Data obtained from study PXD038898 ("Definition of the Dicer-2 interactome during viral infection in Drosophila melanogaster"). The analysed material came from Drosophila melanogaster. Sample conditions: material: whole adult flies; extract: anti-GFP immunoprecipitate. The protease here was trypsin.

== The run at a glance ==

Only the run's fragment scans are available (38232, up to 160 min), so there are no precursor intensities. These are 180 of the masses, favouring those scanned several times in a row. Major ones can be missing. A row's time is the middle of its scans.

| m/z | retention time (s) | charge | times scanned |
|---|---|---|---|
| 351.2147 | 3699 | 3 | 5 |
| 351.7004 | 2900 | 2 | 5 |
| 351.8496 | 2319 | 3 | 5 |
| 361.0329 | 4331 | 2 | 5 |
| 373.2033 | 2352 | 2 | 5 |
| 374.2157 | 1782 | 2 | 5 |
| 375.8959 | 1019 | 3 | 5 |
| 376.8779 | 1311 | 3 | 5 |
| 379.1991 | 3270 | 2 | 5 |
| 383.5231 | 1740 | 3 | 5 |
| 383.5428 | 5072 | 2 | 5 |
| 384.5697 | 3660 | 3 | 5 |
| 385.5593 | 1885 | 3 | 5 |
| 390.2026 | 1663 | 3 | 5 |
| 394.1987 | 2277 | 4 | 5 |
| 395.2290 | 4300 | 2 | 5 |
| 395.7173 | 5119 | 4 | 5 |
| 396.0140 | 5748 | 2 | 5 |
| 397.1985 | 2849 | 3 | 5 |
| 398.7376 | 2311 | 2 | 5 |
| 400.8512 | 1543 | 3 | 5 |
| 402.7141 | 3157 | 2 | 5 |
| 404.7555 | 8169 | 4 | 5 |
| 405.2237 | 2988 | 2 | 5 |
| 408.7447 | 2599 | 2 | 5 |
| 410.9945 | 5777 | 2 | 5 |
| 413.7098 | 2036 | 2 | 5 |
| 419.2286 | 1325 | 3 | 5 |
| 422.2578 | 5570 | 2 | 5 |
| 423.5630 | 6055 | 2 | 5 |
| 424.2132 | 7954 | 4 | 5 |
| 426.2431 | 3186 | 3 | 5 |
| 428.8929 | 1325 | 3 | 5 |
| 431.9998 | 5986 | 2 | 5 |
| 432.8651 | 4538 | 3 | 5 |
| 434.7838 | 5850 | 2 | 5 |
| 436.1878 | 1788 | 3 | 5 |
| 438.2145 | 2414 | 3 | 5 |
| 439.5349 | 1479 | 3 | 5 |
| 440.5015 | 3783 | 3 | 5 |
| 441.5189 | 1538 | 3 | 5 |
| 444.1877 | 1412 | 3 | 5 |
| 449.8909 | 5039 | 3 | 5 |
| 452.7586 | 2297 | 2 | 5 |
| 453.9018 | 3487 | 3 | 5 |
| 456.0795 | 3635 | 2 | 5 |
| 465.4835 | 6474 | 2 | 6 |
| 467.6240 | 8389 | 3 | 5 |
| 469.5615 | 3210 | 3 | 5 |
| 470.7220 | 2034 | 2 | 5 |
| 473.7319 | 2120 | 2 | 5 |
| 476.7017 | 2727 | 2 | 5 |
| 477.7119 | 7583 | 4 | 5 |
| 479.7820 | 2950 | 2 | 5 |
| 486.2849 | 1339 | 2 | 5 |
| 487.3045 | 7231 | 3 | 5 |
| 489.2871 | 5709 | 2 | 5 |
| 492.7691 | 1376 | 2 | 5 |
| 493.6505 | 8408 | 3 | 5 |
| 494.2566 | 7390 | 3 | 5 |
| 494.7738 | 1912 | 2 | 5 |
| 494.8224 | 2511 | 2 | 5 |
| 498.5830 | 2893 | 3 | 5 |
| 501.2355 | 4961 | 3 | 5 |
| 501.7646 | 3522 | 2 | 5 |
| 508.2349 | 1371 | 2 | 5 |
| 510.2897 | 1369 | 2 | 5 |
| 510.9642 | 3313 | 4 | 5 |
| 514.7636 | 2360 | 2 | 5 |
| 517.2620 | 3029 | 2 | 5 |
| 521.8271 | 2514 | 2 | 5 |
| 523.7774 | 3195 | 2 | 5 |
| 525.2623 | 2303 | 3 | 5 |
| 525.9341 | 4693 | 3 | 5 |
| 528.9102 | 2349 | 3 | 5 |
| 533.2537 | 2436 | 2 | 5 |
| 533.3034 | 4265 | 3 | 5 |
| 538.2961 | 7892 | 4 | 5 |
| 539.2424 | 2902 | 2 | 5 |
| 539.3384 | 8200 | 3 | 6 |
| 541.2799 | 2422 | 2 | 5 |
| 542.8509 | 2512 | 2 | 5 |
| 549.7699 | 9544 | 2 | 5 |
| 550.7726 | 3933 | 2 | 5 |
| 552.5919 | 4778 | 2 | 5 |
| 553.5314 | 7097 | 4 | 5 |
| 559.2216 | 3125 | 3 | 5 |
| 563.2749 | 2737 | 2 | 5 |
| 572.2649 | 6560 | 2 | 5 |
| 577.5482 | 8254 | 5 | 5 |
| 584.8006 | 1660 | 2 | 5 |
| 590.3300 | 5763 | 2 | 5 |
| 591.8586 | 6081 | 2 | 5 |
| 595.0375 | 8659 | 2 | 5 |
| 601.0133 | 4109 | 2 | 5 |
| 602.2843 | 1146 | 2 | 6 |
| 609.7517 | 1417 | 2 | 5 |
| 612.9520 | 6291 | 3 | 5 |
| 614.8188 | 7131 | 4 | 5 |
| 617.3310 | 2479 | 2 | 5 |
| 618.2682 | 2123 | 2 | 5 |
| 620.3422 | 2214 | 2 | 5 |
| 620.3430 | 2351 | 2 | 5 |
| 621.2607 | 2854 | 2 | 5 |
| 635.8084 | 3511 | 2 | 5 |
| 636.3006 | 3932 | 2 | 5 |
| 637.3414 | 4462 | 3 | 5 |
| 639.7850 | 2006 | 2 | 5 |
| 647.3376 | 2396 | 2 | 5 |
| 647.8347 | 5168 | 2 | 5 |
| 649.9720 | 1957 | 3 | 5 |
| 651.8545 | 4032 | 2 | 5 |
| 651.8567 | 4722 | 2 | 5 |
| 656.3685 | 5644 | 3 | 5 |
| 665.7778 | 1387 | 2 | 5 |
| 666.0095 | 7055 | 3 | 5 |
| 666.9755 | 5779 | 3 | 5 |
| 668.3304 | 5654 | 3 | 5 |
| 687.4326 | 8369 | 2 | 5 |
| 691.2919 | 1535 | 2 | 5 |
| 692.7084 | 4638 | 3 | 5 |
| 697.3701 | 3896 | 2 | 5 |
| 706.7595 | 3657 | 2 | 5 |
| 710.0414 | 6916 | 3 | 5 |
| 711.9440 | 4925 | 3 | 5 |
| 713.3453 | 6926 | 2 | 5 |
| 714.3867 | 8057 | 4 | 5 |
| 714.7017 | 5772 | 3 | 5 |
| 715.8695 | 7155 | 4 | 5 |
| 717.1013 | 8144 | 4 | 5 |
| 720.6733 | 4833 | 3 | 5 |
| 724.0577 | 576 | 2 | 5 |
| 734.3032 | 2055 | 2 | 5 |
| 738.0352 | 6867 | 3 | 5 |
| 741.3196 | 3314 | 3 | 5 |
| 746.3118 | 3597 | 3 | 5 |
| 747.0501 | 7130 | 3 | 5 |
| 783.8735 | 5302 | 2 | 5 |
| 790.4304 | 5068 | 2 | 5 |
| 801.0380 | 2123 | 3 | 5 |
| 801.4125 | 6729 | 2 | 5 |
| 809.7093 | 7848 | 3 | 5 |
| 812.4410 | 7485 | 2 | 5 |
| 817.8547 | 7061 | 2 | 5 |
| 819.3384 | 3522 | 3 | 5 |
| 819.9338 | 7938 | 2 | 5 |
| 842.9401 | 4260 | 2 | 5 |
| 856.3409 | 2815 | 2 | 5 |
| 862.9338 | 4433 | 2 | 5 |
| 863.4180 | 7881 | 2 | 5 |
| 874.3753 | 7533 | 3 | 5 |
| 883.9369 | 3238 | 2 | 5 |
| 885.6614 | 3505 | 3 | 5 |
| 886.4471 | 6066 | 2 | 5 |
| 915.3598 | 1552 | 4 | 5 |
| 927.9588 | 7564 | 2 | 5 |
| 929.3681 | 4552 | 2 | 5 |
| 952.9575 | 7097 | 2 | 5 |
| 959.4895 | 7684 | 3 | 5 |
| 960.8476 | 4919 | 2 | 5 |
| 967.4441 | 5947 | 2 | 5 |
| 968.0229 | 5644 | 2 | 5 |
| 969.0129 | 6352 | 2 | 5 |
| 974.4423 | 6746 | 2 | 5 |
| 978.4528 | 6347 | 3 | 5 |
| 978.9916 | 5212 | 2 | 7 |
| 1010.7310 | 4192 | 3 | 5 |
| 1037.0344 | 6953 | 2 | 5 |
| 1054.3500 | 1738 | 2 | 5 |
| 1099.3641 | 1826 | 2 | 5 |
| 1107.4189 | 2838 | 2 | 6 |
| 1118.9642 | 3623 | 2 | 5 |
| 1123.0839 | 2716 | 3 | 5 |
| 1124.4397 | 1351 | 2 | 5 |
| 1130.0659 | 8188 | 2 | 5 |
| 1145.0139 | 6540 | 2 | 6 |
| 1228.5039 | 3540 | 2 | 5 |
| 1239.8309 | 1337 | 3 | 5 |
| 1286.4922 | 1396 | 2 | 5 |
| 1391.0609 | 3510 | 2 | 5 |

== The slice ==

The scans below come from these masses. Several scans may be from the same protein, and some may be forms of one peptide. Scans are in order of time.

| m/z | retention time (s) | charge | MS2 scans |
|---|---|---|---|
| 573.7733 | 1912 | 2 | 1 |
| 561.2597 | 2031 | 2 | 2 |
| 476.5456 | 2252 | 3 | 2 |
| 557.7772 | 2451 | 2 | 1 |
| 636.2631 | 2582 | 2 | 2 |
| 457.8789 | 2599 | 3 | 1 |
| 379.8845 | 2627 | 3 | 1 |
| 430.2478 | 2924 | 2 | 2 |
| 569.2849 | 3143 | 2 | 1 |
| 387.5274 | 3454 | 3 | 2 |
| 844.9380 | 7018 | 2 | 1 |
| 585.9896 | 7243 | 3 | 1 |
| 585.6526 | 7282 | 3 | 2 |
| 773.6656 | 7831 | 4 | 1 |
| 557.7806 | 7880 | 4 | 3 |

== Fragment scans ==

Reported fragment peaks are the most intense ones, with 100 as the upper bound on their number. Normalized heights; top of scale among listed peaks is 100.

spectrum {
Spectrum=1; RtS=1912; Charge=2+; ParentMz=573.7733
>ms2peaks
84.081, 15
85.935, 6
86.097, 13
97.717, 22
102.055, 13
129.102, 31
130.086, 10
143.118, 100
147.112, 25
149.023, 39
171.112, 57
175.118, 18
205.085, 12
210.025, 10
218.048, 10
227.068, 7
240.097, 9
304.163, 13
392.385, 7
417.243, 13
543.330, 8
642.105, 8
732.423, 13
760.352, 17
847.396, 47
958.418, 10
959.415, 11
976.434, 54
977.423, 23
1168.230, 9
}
Suggested sequence: AVESNNDLER, 99%
Source protein: Accessory gland protein Acp76A (Acp76A, Q9VVW1)
Assigned peaks: 175.118 -> y1, 304.163 -> y2, 417.243 -> y3, 760.352 -> y6, 847.396 -> y7, 976.434 -> y8, 171.112 -> b2, 958.418 -> y8-18, 959.415 -> y8-17, 143.118 -> a2, 86.097 -> immonium L/I, 102.055 -> immonium E

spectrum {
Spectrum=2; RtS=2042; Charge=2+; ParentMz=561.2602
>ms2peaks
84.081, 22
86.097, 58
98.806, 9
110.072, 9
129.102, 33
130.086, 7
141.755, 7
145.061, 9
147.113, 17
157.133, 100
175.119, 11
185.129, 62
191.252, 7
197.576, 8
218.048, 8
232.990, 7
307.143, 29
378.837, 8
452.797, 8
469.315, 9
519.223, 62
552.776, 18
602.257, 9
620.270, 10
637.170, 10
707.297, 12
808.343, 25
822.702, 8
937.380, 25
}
Suggested sequence: ALETSTPDC[+57.0215]K, 99%
Source protein: Bent, isoform F (bt, D1YSG0)
Assigned peaks: 147.113 -> y1, 307.143 -> y2, 519.223 -> y4, 620.270 -> y5, 707.297 -> y6, 808.343 -> y7, 937.380 -> y8, 185.129 -> b2, 129.102 -> y1-18, 130.086 -> y1-17, 602.257 -> y5-18, 157.133 -> a2, 84.081 -> immonium K-17, 86.097 -> immonium L/I

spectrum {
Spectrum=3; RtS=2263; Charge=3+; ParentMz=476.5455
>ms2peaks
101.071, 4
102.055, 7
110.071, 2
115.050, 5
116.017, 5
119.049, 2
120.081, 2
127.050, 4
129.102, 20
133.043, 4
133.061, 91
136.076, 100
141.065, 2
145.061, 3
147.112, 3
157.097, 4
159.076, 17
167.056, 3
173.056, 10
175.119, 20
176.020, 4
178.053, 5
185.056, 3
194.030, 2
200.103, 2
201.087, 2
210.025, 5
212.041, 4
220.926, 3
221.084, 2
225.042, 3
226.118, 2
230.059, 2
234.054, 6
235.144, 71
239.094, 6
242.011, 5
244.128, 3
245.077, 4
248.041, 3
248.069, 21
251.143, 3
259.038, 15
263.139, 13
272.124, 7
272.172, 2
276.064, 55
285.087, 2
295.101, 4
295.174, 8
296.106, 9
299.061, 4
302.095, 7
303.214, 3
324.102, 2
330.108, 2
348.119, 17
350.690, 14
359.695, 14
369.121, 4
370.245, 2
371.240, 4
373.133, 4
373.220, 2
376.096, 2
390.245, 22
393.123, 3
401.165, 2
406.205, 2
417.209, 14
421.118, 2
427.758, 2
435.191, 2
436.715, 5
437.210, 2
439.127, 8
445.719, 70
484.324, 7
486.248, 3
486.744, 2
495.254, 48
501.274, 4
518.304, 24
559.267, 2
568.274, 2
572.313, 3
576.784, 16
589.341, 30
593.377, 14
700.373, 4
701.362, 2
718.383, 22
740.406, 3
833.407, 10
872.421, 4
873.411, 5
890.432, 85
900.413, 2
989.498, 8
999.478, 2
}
Suggested sequence: DC[+57.0215]YVGDEAQSKR, 99%
Source protein: Actin, larval muscle (Act79B, P02574)
Assigned peaks: 175.119 -> y1, 303.214 -> y2, 390.245 -> y3, 518.304 -> y4, 589.341 -> y5, 295.174 -> y5^2, 718.383 -> y6, 359.695 -> y6^2, 833.407 -> y7, 417.209 -> y7^2, 890.432 -> y8, 445.719 -> y8^2, 989.498 -> y9, 495.254 -> y9^2, 576.784 -> y10^2, 276.064 -> b2, 439.127 -> b3, 373.220 -> y3-17, 501.274 -> y4-17, 251.143 -> y4-17^2, 572.313 -> y5-17, 700.373 -> y6-18, 701.362 -> y6-17, 350.690 -> y6-18^2, 872.421 -> y8-18, 873.411 -> y8-17, 436.715 -> y8-18^2, 437.210 -> y8-17^2, 486.248 -> y9-18^2, 486.744 -> y9-17^2, 568.274 -> y10-17^2, 421.118 -> b3-18, 248.069 -> a2, 129.102 -> internal VG-28, 145.061 -> internal GD-28, 157.097 -> internal VG, 173.056 -> internal GD, 200.103 -> internal AQ, 201.087 -> internal EA, 235.144 -> internal YV-28, 245.077 -> internal DE, 263.139 -> internal YV, 272.124 -> internal VGD, 296.106 -> internal C[+57.0215]Y-28, 324.102 -> internal C[+57.0215]Y, 373.133 -> internal GDEA, 401.165 -> internal VGDE, 101.071 -> immonium Q, 102.055 -> immonium E, 133.043 -> immonium C(cam), 136.076 -> immonium Y

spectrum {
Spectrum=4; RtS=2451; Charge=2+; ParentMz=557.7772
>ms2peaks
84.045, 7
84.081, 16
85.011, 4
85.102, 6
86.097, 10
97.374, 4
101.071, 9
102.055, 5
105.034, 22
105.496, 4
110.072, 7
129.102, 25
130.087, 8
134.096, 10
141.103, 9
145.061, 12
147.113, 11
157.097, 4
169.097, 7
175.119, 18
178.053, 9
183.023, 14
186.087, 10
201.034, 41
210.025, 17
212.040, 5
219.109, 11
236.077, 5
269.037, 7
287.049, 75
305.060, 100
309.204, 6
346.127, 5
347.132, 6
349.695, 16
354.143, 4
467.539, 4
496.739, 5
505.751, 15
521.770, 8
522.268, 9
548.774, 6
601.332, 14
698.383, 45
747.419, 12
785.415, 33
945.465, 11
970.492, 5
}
Suggested sequence: SGGQSPPSLER, 99%
Source protein: Fatty acid synthase (FASN2, M9PB21)
Assigned peaks: 175.119 -> y1, 601.332 -> y5, 698.383 -> y6, 349.695 -> y6^2, 785.415 -> y7, 970.492 -> y9, 145.061 -> b2, 505.751 -> y10-17^2, 548.774 -> prec-18^2, 84.045 -> immonium E-18, 86.097 -> immonium L/I, 101.071 -> immonium Q, 102.055 -> immonium E

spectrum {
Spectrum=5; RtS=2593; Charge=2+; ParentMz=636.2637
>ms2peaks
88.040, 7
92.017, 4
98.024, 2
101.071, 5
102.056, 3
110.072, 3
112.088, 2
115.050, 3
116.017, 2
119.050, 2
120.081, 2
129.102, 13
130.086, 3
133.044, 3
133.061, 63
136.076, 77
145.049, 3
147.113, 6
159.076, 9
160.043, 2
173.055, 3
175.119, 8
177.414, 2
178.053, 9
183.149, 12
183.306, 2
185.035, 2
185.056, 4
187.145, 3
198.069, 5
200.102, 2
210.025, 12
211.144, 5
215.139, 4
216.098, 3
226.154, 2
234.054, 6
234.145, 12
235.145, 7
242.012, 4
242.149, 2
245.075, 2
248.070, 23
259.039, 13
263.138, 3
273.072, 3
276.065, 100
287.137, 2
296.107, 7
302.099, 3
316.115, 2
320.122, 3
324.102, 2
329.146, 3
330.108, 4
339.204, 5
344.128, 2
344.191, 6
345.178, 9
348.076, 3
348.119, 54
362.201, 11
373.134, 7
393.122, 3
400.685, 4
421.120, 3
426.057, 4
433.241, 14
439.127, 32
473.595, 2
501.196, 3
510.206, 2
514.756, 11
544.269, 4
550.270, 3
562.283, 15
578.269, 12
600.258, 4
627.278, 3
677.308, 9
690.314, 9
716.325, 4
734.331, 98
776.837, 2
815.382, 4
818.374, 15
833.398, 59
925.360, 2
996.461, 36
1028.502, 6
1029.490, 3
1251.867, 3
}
Compared with scan 3, the neutral mass is about 156.10 Da lighter. Recurring here: that scan's b2 and b3. Moved by the same mass: scan 3's y2 to 147.113 (y1 here), y3 to 234.145 (y2 here), y4 to 362.201 (y3 here), y5 to 433.241 (y4 here), y6 to 562.283 (y5 here).
Suggested sequence: DC[+57.0215]YVGDEAQSK, 99%
Source protein: Actin, larval muscle (Act79B, P02574)
Assigned peaks: 147.113 -> y1, 234.145 -> y2, 362.201 -> y3, 433.241 -> y4, 562.283 -> y5, 677.308 -> y6, 734.331 -> y7, 833.398 -> y8, 996.461 -> y9, 276.065 -> b2, 439.127 -> b3, 129.102 -> y1-18, 130.086 -> y1-17, 344.191 -> y3-18, 345.178 -> y3-17, 544.269 -> y5-18, 716.325 -> y7-18, 815.382 -> y8-18, 421.120 -> b3-18, 88.040 -> a1, 248.070 -> a2, 173.055 -> internal GD, 200.102 -> internal AQ, 216.098 -> internal QS, 235.145 -> internal YV-28, 245.075 -> internal DE, 263.138 -> internal YV, 287.137 -> internal AQS, 296.107 -> internal C[+57.0215]Y-28, 302.099 -> internal GDE, 316.115 -> internal DEA, 324.102 -> internal C[+57.0215]Y, 329.146 -> internal EAQ, 373.134 -> internal GDEA, 101.071 -> immonium Q, 102.056 -> immonium E, 133.044 -> immonium C(cam), 136.076 -> immonium Y

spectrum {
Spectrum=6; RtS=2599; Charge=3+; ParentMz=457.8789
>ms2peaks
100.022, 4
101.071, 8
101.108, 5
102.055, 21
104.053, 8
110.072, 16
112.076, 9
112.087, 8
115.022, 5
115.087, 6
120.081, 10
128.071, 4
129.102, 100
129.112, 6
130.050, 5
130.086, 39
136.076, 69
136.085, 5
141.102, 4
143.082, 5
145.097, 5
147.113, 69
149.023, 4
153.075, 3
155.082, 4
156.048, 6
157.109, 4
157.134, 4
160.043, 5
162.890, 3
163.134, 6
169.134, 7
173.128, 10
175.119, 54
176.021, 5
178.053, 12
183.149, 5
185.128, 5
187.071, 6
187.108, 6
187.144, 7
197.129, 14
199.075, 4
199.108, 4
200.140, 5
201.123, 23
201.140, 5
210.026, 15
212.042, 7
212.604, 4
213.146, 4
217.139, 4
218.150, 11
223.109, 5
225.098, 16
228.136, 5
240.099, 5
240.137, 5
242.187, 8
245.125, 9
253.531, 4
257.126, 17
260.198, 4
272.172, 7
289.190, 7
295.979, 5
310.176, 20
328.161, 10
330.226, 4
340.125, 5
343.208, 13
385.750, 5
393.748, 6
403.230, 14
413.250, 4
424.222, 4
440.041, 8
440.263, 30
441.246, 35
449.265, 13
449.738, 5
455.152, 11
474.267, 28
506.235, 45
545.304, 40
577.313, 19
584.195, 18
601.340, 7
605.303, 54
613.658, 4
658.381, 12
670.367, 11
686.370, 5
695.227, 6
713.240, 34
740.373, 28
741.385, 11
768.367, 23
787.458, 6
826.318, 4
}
Suggested sequence: SHDDEELAANAAK with an M+1 precursor, 99%
Source protein: Mediator of RNA polymerase II transcription subunit 24 (MED24, Q9VSF2)
Assigned peaks: 147.113 -> y1, 218.150 -> y2, 289.190 -> y3, 145.097 -> y3^2, 403.230 -> y4, 474.267 -> y5, 545.304 -> y6, 225.098 -> b2, 340.125 -> b3, 455.152 -> b4, 584.195 -> b5, 713.240 -> b6, 826.318 -> b7, 129.102 -> y1-18, 130.086 -> y1-17, 200.140 -> y2-18, 201.123 -> y2-17, 449.738 -> y9-18^2, 695.227 -> b6-18, 257.126 -> internal AAN, 328.161 -> internal AANA, 101.108 -> immonium K, 102.055 -> immonium E, 110.072 -> immonium H

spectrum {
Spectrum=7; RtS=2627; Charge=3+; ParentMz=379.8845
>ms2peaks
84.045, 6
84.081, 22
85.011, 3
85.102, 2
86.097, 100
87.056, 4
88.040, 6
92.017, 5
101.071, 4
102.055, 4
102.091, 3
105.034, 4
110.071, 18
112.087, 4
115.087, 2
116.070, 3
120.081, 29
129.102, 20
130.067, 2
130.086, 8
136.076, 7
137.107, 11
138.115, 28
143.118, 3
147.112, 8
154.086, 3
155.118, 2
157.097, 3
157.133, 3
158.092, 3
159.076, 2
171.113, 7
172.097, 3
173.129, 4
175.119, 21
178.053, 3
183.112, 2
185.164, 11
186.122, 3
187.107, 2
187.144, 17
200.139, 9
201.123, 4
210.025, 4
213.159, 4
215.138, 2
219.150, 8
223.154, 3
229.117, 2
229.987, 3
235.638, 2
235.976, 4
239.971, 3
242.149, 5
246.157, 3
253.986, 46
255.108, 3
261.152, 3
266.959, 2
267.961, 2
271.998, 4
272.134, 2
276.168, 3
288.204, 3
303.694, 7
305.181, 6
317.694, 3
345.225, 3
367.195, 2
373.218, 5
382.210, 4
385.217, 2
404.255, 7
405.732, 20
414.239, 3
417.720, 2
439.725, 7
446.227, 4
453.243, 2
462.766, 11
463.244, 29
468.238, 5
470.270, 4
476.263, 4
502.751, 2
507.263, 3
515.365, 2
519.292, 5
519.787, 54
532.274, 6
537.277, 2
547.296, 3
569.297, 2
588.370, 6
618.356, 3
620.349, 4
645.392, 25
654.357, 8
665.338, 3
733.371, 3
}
Suggested sequence: VLDRPSPPTR, 99%
Source protein: Bent, isoform F (bt, D1YSG0)
Assigned peaks: 175.119 -> y1, 276.168 -> y2, 373.218 -> y3, 470.270 -> y4, 235.638 -> y4^2, 654.357 -> y6, 405.732 -> y7^2, 463.244 -> y8^2, 519.787 -> y9^2, 213.159 -> b2, 158.092 -> y1-17, 453.243 -> y4-17, 185.164 -> a2, 385.217 -> internal LDR, 86.097 -> immonium L/I, 88.040 -> immonium D, 112.087 -> immonium R-17

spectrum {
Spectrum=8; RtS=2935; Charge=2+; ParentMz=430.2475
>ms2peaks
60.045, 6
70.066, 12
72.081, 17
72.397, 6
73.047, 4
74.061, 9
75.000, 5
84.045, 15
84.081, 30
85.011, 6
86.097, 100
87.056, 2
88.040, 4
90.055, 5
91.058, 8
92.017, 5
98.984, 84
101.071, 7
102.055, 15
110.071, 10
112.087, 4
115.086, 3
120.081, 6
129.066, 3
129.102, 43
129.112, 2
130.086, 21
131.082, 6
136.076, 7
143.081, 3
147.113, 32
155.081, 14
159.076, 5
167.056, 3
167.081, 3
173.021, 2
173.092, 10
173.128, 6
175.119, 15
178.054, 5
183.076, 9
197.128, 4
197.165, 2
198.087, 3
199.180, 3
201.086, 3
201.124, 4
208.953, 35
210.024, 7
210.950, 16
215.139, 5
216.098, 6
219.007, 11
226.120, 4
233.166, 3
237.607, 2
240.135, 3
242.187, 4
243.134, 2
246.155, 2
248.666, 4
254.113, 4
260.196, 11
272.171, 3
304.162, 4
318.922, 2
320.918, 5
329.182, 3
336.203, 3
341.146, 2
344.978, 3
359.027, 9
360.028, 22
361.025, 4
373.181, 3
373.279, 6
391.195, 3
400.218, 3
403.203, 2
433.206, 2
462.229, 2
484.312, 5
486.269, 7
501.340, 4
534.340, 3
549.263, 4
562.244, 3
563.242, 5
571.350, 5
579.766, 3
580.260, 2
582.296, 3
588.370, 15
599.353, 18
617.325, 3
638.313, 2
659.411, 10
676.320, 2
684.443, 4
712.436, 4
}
Suggested sequence: EAASQLLK, 99%
Source protein: Mediator of RNA polymerase II transcription subunit 24 (MED24, Q9VSF2)
Assigned peaks: 147.113 -> y1, 260.196 -> y2, 373.279 -> y3, 501.340 -> y4, 588.370 -> y5, 659.411 -> y6, 201.086 -> b2, 129.102 -> y1-18, 130.086 -> y1-17, 242.187 -> y2-18, 484.312 -> y4-17, 571.350 -> y5-17, 712.436 -> y7-18, 183.076 -> b2-18, 254.113 -> b3-18, 341.146 -> b4-18, 102.055 -> a1, 173.092 -> a2, 329.182 -> internal SQL, 400.218 -> internal ASQL, 60.045 -> immonium S, 84.045 -> immonium E-18, 84.081 -> immonium K-17, 86.097 -> immonium L/I, 101.071 -> immonium Q

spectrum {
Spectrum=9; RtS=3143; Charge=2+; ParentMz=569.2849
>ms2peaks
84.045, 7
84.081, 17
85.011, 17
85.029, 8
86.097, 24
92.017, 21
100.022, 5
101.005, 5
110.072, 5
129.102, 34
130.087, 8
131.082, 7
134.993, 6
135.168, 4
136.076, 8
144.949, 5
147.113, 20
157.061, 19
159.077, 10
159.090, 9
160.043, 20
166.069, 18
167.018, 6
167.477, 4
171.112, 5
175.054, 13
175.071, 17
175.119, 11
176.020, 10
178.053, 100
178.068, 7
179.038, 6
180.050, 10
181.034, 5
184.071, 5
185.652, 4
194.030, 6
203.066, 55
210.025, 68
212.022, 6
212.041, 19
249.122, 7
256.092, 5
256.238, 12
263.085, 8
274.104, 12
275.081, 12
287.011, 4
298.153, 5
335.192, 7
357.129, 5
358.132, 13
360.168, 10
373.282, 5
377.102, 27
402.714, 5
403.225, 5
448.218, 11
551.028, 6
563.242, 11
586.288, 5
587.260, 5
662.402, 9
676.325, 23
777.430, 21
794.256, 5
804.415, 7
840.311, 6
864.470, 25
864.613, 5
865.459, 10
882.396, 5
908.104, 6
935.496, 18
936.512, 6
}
Suggested sequence: SDASDTSTLIK, 99%
Source protein: Bent, isoform F (bt, D1YSG0)
Assigned peaks: 147.113 -> y1, 373.282 -> y3, 662.402 -> y6, 777.430 -> y7, 864.470 -> y8, 935.496 -> y9, 203.066 -> b2, 274.104 -> b3, 129.102 -> y1-18, 130.087 -> y1-17, 256.092 -> b3-18, 175.071 -> a2, 84.081 -> immonium K-17, 86.097 -> immonium L/I

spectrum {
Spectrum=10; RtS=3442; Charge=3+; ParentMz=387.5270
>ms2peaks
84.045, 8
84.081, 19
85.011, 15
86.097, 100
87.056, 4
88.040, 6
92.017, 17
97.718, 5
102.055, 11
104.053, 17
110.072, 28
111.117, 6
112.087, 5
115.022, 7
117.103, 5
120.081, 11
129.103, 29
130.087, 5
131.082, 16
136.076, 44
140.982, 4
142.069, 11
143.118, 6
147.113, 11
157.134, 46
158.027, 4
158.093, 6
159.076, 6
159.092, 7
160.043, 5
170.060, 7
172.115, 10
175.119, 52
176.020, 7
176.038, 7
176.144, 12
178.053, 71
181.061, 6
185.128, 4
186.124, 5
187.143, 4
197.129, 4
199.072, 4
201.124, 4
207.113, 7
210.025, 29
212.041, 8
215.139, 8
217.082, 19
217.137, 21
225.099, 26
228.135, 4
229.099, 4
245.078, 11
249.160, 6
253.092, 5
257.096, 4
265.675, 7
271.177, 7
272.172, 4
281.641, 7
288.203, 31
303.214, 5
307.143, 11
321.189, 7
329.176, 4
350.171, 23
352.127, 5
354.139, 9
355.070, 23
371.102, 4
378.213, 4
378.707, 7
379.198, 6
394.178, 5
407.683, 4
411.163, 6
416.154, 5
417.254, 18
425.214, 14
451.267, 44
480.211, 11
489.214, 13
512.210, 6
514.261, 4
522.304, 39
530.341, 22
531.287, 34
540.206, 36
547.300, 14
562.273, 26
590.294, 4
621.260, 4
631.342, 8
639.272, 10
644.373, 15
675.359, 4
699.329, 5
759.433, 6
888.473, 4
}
Suggested sequence: SHEGEVAYIR, 99%
Source protein: LD40489p (SF2, Q9V3W7)
Assigned peaks: 175.119 -> y1, 288.203 -> y2, 451.267 -> y3, 522.304 -> y4, 225.099 -> b2, 354.139 -> b3, 411.163 -> b4, 540.206 -> b5, 639.272 -> b6, 158.093 -> y1-17, 271.177 -> y2-17, 621.260 -> b6-18, 512.210 -> a5, 84.045 -> immonium E-18, 86.097 -> immonium L/I, 102.055 -> immonium E, 110.072 -> immonium H, 112.087 -> immonium R-17, 136.076 -> immonium Y

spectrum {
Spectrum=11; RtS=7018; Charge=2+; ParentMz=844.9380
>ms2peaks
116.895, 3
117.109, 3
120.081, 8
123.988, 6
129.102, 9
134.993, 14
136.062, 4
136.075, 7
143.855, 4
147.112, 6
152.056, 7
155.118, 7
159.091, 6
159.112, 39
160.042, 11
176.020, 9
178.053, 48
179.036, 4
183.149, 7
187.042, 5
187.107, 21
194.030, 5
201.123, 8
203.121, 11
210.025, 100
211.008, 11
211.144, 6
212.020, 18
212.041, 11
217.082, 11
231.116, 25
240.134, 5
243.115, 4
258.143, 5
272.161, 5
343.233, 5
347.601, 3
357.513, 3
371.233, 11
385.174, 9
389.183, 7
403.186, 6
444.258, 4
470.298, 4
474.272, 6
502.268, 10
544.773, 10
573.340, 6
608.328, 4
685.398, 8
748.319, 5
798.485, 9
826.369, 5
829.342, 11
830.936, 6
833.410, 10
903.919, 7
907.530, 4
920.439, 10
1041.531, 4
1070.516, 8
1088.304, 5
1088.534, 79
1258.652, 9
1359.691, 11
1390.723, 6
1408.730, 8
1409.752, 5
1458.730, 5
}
Suggested sequence: VMVTGLPASGSWQDLK, 90%
Source protein: LD40489p (SF2, Q9V3W7)
Assigned peaks: 147.112 -> y1, 833.410 -> y7, 920.439 -> y8, 1088.534 -> y10, 544.773 -> y10^2, 1258.652 -> y12, 1359.691 -> y13, 1458.730 -> y14, 231.116 -> b2, 129.102 -> y1-18, 1070.516 -> y10-18, 203.121 -> a2, 240.134 -> internal VTG-18, 258.143 -> internal VTG, 272.161 -> internal TGL, 389.183 -> internal MVTG, 159.091 -> immonium W

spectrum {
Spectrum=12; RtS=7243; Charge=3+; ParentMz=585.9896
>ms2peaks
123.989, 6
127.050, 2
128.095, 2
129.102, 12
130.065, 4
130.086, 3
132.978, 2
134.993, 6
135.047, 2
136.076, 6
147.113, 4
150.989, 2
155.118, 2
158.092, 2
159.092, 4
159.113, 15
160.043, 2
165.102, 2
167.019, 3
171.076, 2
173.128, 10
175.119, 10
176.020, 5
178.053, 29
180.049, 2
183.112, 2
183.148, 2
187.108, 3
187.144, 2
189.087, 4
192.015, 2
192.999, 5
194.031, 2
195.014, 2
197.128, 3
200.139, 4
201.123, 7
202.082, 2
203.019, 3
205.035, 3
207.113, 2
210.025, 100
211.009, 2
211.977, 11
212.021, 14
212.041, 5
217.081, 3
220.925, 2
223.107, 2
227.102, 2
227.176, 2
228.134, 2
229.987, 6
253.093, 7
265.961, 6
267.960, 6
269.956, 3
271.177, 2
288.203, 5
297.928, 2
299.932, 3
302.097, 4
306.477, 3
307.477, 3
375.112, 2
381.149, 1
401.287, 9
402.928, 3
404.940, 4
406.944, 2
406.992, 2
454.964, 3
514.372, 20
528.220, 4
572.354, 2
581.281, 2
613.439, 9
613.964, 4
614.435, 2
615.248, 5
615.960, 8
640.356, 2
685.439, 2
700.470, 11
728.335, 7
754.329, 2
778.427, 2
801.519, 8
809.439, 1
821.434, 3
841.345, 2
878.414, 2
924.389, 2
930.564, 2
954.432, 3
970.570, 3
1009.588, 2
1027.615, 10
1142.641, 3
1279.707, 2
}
Suggested sequence: FSFQAFADRLNGIIR with an M+1 precursor, 60% / none of these, 40%
Source protein: Alpha-1,3/1,6-mannosyltransferase ALG2 (Alg2, Q95SA2), if the peptide is right
Assigned peaks: 175.119 -> y1, 288.203 -> y2, 401.287 -> y3, 572.354 -> y5, 685.439 -> y6, 1027.615 -> y9, 581.281 -> b5, 728.335 -> b6, 158.092 -> y1-17, 271.177 -> y2-17, 1009.588 -> y9-18, 207.113 -> a2

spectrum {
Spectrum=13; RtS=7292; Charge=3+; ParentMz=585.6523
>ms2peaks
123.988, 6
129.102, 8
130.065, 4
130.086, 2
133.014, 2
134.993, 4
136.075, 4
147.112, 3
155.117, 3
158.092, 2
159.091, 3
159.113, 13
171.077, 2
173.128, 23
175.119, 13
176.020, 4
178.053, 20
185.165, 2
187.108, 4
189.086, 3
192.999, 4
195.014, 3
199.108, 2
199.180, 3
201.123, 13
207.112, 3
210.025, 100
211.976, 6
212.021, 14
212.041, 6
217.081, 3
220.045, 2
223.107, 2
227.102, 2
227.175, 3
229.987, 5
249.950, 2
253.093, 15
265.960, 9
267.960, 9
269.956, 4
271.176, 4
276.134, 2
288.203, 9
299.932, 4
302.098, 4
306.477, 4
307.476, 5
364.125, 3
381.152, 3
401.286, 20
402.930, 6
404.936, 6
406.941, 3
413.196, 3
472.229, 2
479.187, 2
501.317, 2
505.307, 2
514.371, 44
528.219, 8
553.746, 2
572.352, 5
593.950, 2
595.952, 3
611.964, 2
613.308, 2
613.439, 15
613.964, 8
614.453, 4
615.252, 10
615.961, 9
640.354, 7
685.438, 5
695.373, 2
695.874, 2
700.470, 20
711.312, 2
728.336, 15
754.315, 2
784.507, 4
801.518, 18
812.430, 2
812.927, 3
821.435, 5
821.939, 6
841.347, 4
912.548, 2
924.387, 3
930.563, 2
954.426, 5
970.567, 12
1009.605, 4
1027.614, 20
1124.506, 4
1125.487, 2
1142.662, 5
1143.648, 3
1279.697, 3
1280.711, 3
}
Suggested sequence: FSFQAFADRLNGIIR, 55% / none of these, 45%
Source protein: Alpha-1,3/1,6-mannosyltransferase ALG2 (Alg2, Q95SA2), if the peptide is right
Assigned peaks: 175.119 -> y1, 288.203 -> y2, 401.286 -> y3, 572.352 -> y5, 685.438 -> y6, 728.336 -> b6, 158.092 -> y1-17, 271.176 -> y2-17, 711.312 -> b6-17, 207.112 -> a2

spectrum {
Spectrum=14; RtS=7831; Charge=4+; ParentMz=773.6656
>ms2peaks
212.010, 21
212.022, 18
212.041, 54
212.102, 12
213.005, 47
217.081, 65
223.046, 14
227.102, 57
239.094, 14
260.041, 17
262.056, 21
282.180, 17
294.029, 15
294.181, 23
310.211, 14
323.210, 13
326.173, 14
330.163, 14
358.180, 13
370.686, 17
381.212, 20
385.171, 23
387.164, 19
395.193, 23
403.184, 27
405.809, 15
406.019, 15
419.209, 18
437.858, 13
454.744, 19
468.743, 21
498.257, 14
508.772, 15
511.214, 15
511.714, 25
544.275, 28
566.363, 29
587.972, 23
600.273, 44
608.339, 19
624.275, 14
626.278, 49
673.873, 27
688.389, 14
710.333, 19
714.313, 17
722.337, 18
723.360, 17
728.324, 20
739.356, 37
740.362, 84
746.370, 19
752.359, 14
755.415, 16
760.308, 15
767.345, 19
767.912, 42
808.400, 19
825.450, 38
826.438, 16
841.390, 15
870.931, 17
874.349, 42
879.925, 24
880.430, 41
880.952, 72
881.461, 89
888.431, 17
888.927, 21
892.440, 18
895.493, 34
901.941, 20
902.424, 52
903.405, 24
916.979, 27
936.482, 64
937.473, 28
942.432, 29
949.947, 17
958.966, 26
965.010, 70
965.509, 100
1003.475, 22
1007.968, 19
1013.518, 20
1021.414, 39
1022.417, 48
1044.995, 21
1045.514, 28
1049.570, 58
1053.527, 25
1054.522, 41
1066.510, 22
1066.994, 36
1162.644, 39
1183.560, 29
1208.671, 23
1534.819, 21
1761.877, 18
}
Suggested sequence: KPEEQQPVILPAPEPTEPSKPEVYFIK with an M+1 precursor, 90%
Source protein: FI17113p1 (TwdlBeta-RA, H0RN85)
Assigned peaks: 895.493 -> y7, 1534.819 -> y13, 767.912 -> y13^2, 880.952 -> y15^2, 965.010 -> y17^2, 740.362 -> b6, 370.686 -> b6^2, 419.209 -> b7^2, 936.482 -> b8, 468.743 -> b8^2, 1049.570 -> b9, 1162.644 -> b10, 722.337 -> b6-18, 282.180 -> internal LPA, 310.211 -> internal PVI, 326.173 -> internal PEV, 395.193 -> internal PAPE, 881.461 -> y15^2 M+1, 965.509 -> y17^2 M+1

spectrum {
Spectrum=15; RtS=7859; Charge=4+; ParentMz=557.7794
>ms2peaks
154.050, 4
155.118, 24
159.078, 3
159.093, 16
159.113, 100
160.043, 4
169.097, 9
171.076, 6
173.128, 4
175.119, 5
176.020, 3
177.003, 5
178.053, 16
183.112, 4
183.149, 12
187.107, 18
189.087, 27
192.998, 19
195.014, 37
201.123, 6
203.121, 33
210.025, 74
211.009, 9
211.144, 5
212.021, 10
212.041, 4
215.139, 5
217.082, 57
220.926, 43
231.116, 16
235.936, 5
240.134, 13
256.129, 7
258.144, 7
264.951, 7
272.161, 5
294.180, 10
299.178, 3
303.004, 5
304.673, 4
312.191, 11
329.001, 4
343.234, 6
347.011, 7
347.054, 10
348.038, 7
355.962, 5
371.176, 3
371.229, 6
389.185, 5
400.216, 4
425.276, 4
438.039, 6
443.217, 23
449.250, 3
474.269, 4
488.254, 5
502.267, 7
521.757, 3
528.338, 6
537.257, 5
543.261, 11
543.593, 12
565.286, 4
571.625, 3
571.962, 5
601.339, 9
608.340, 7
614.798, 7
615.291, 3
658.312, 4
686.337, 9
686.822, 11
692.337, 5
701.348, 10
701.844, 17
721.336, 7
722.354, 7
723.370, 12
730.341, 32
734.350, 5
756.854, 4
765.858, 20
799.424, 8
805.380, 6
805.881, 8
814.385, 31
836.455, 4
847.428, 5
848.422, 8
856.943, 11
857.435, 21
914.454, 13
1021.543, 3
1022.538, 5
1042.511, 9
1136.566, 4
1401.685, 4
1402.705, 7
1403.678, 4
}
Relative to scan 11, the neutral mass is about 539.23 Da heavier. The peaks in common include scan 11's b2. Moved by the same mass, divided by the ion's charge: that scan's y1 to 686.337 (y5 here), y10^2 to 814.385 (y14^2 here).
Suggested sequence: VMVTGLPASGSWQDLKDHMR, 99%
Source protein: LD40489p (SF2, Q9V3W7)
Assigned peaks: 175.119 -> y1, 443.217 -> y3, 686.337 -> y5, 799.424 -> y6, 400.216 -> y6^2, 914.454 -> y7, 1042.511 -> y8, 521.757 -> y8^2, 614.798 -> y9^2, 658.312 -> y10^2, 686.822 -> y11^2, 730.341 -> y12^2, 765.858 -> y13^2, 814.385 -> y14^2, 543.261 -> y14^3, 231.116 -> b2, 488.254 -> b5, 601.339 -> b6, 721.336 -> y12-18^2, 756.854 -> y13-18^2, 805.380 -> y14-18^2, 203.121 -> a2, 240.134 -> internal VTG-18, 256.129 -> internal PAS, 258.144 -> internal VTG, 272.161 -> internal TGL, 371.229 -> internal VTGL, 389.185 -> internal MVTG, 159.093 -> immonium W, 543.593 -> y14^3 M+1, 805.881 -> y14-18^2 M+1

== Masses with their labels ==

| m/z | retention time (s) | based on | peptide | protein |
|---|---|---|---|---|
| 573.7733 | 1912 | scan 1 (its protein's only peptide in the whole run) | AVESNNDLER | Acp76A (rests on one peptide) |
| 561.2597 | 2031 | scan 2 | ALETSTPDC[+57.0215]K | Bent, isoform F (D1YSG0) |
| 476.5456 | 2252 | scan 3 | DC[+57.0215]YVGDEAQSKR | Act79B |
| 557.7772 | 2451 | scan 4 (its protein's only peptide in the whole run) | SGGQSPPSLER | FASN2 (rests on one peptide) |
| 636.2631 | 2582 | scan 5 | DC[+57.0215]YVGDEAQSK | Act79B |
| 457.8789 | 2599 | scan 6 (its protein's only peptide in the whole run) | SHDDEELAANAAK with an M+1 precursor | MED24 (rests on one peptide) |
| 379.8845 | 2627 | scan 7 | VLDRPSPPTR | Bent, isoform F (D1YSG0) |
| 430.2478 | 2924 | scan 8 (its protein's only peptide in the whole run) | EAASQLLK | MED24 (rests on one peptide) |
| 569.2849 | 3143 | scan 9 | SDASDTSTLIK | Bent, isoform F (D1YSG0) |
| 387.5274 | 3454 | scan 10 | SHEGEVAYIR | SF2 |
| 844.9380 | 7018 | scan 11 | VMVTGLPASGSWQDLK | SF2 |
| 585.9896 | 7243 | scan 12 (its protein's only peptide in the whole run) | FSFQAFADRLNGIIR with an M+1 precursor (uncertain) | Alg2, if the peptide is right (rests on one peptide) |
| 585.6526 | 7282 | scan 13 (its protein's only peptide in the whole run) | FSFQAFADRLNGIIR (uncertain) | Alg2, if the peptide is right (rests on one peptide) |
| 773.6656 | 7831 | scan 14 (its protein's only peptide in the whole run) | KPEEQQPVILPAPEPTEPSKPEVYFIK with an M+1 precursor | TwdlBeta-RA (rests on one peptide) |
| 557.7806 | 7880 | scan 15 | VMVTGLPASGSWQDLKDHMR | SF2 |

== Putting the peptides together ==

- Scans 2, 7 and 9: 3 peptides of Bent, isoform F (bt, D1YSG0). These scans cover residues 4038-4047, 6650-6659 and 7918-7928 of its 8933 residues.
- Scans 3 and 5: 2 peptides of Actin, larval muscle (Act79B, P02574). These scans cover residues 52-63 of its 376 residues.
- Scans 6 and 8: 2 peptides of Mediator of RNA polymerase II transcription subunit 24 (MED24, Q9VSF2). These scans cover residues 394-401 and 829-841 of its 993 residues.
- Scans 10, 11 and 15: 3 peptides of LD40489p (SF2, Q9V3W7). These scans cover residues 117-136 and 176-185 of its 255 residues.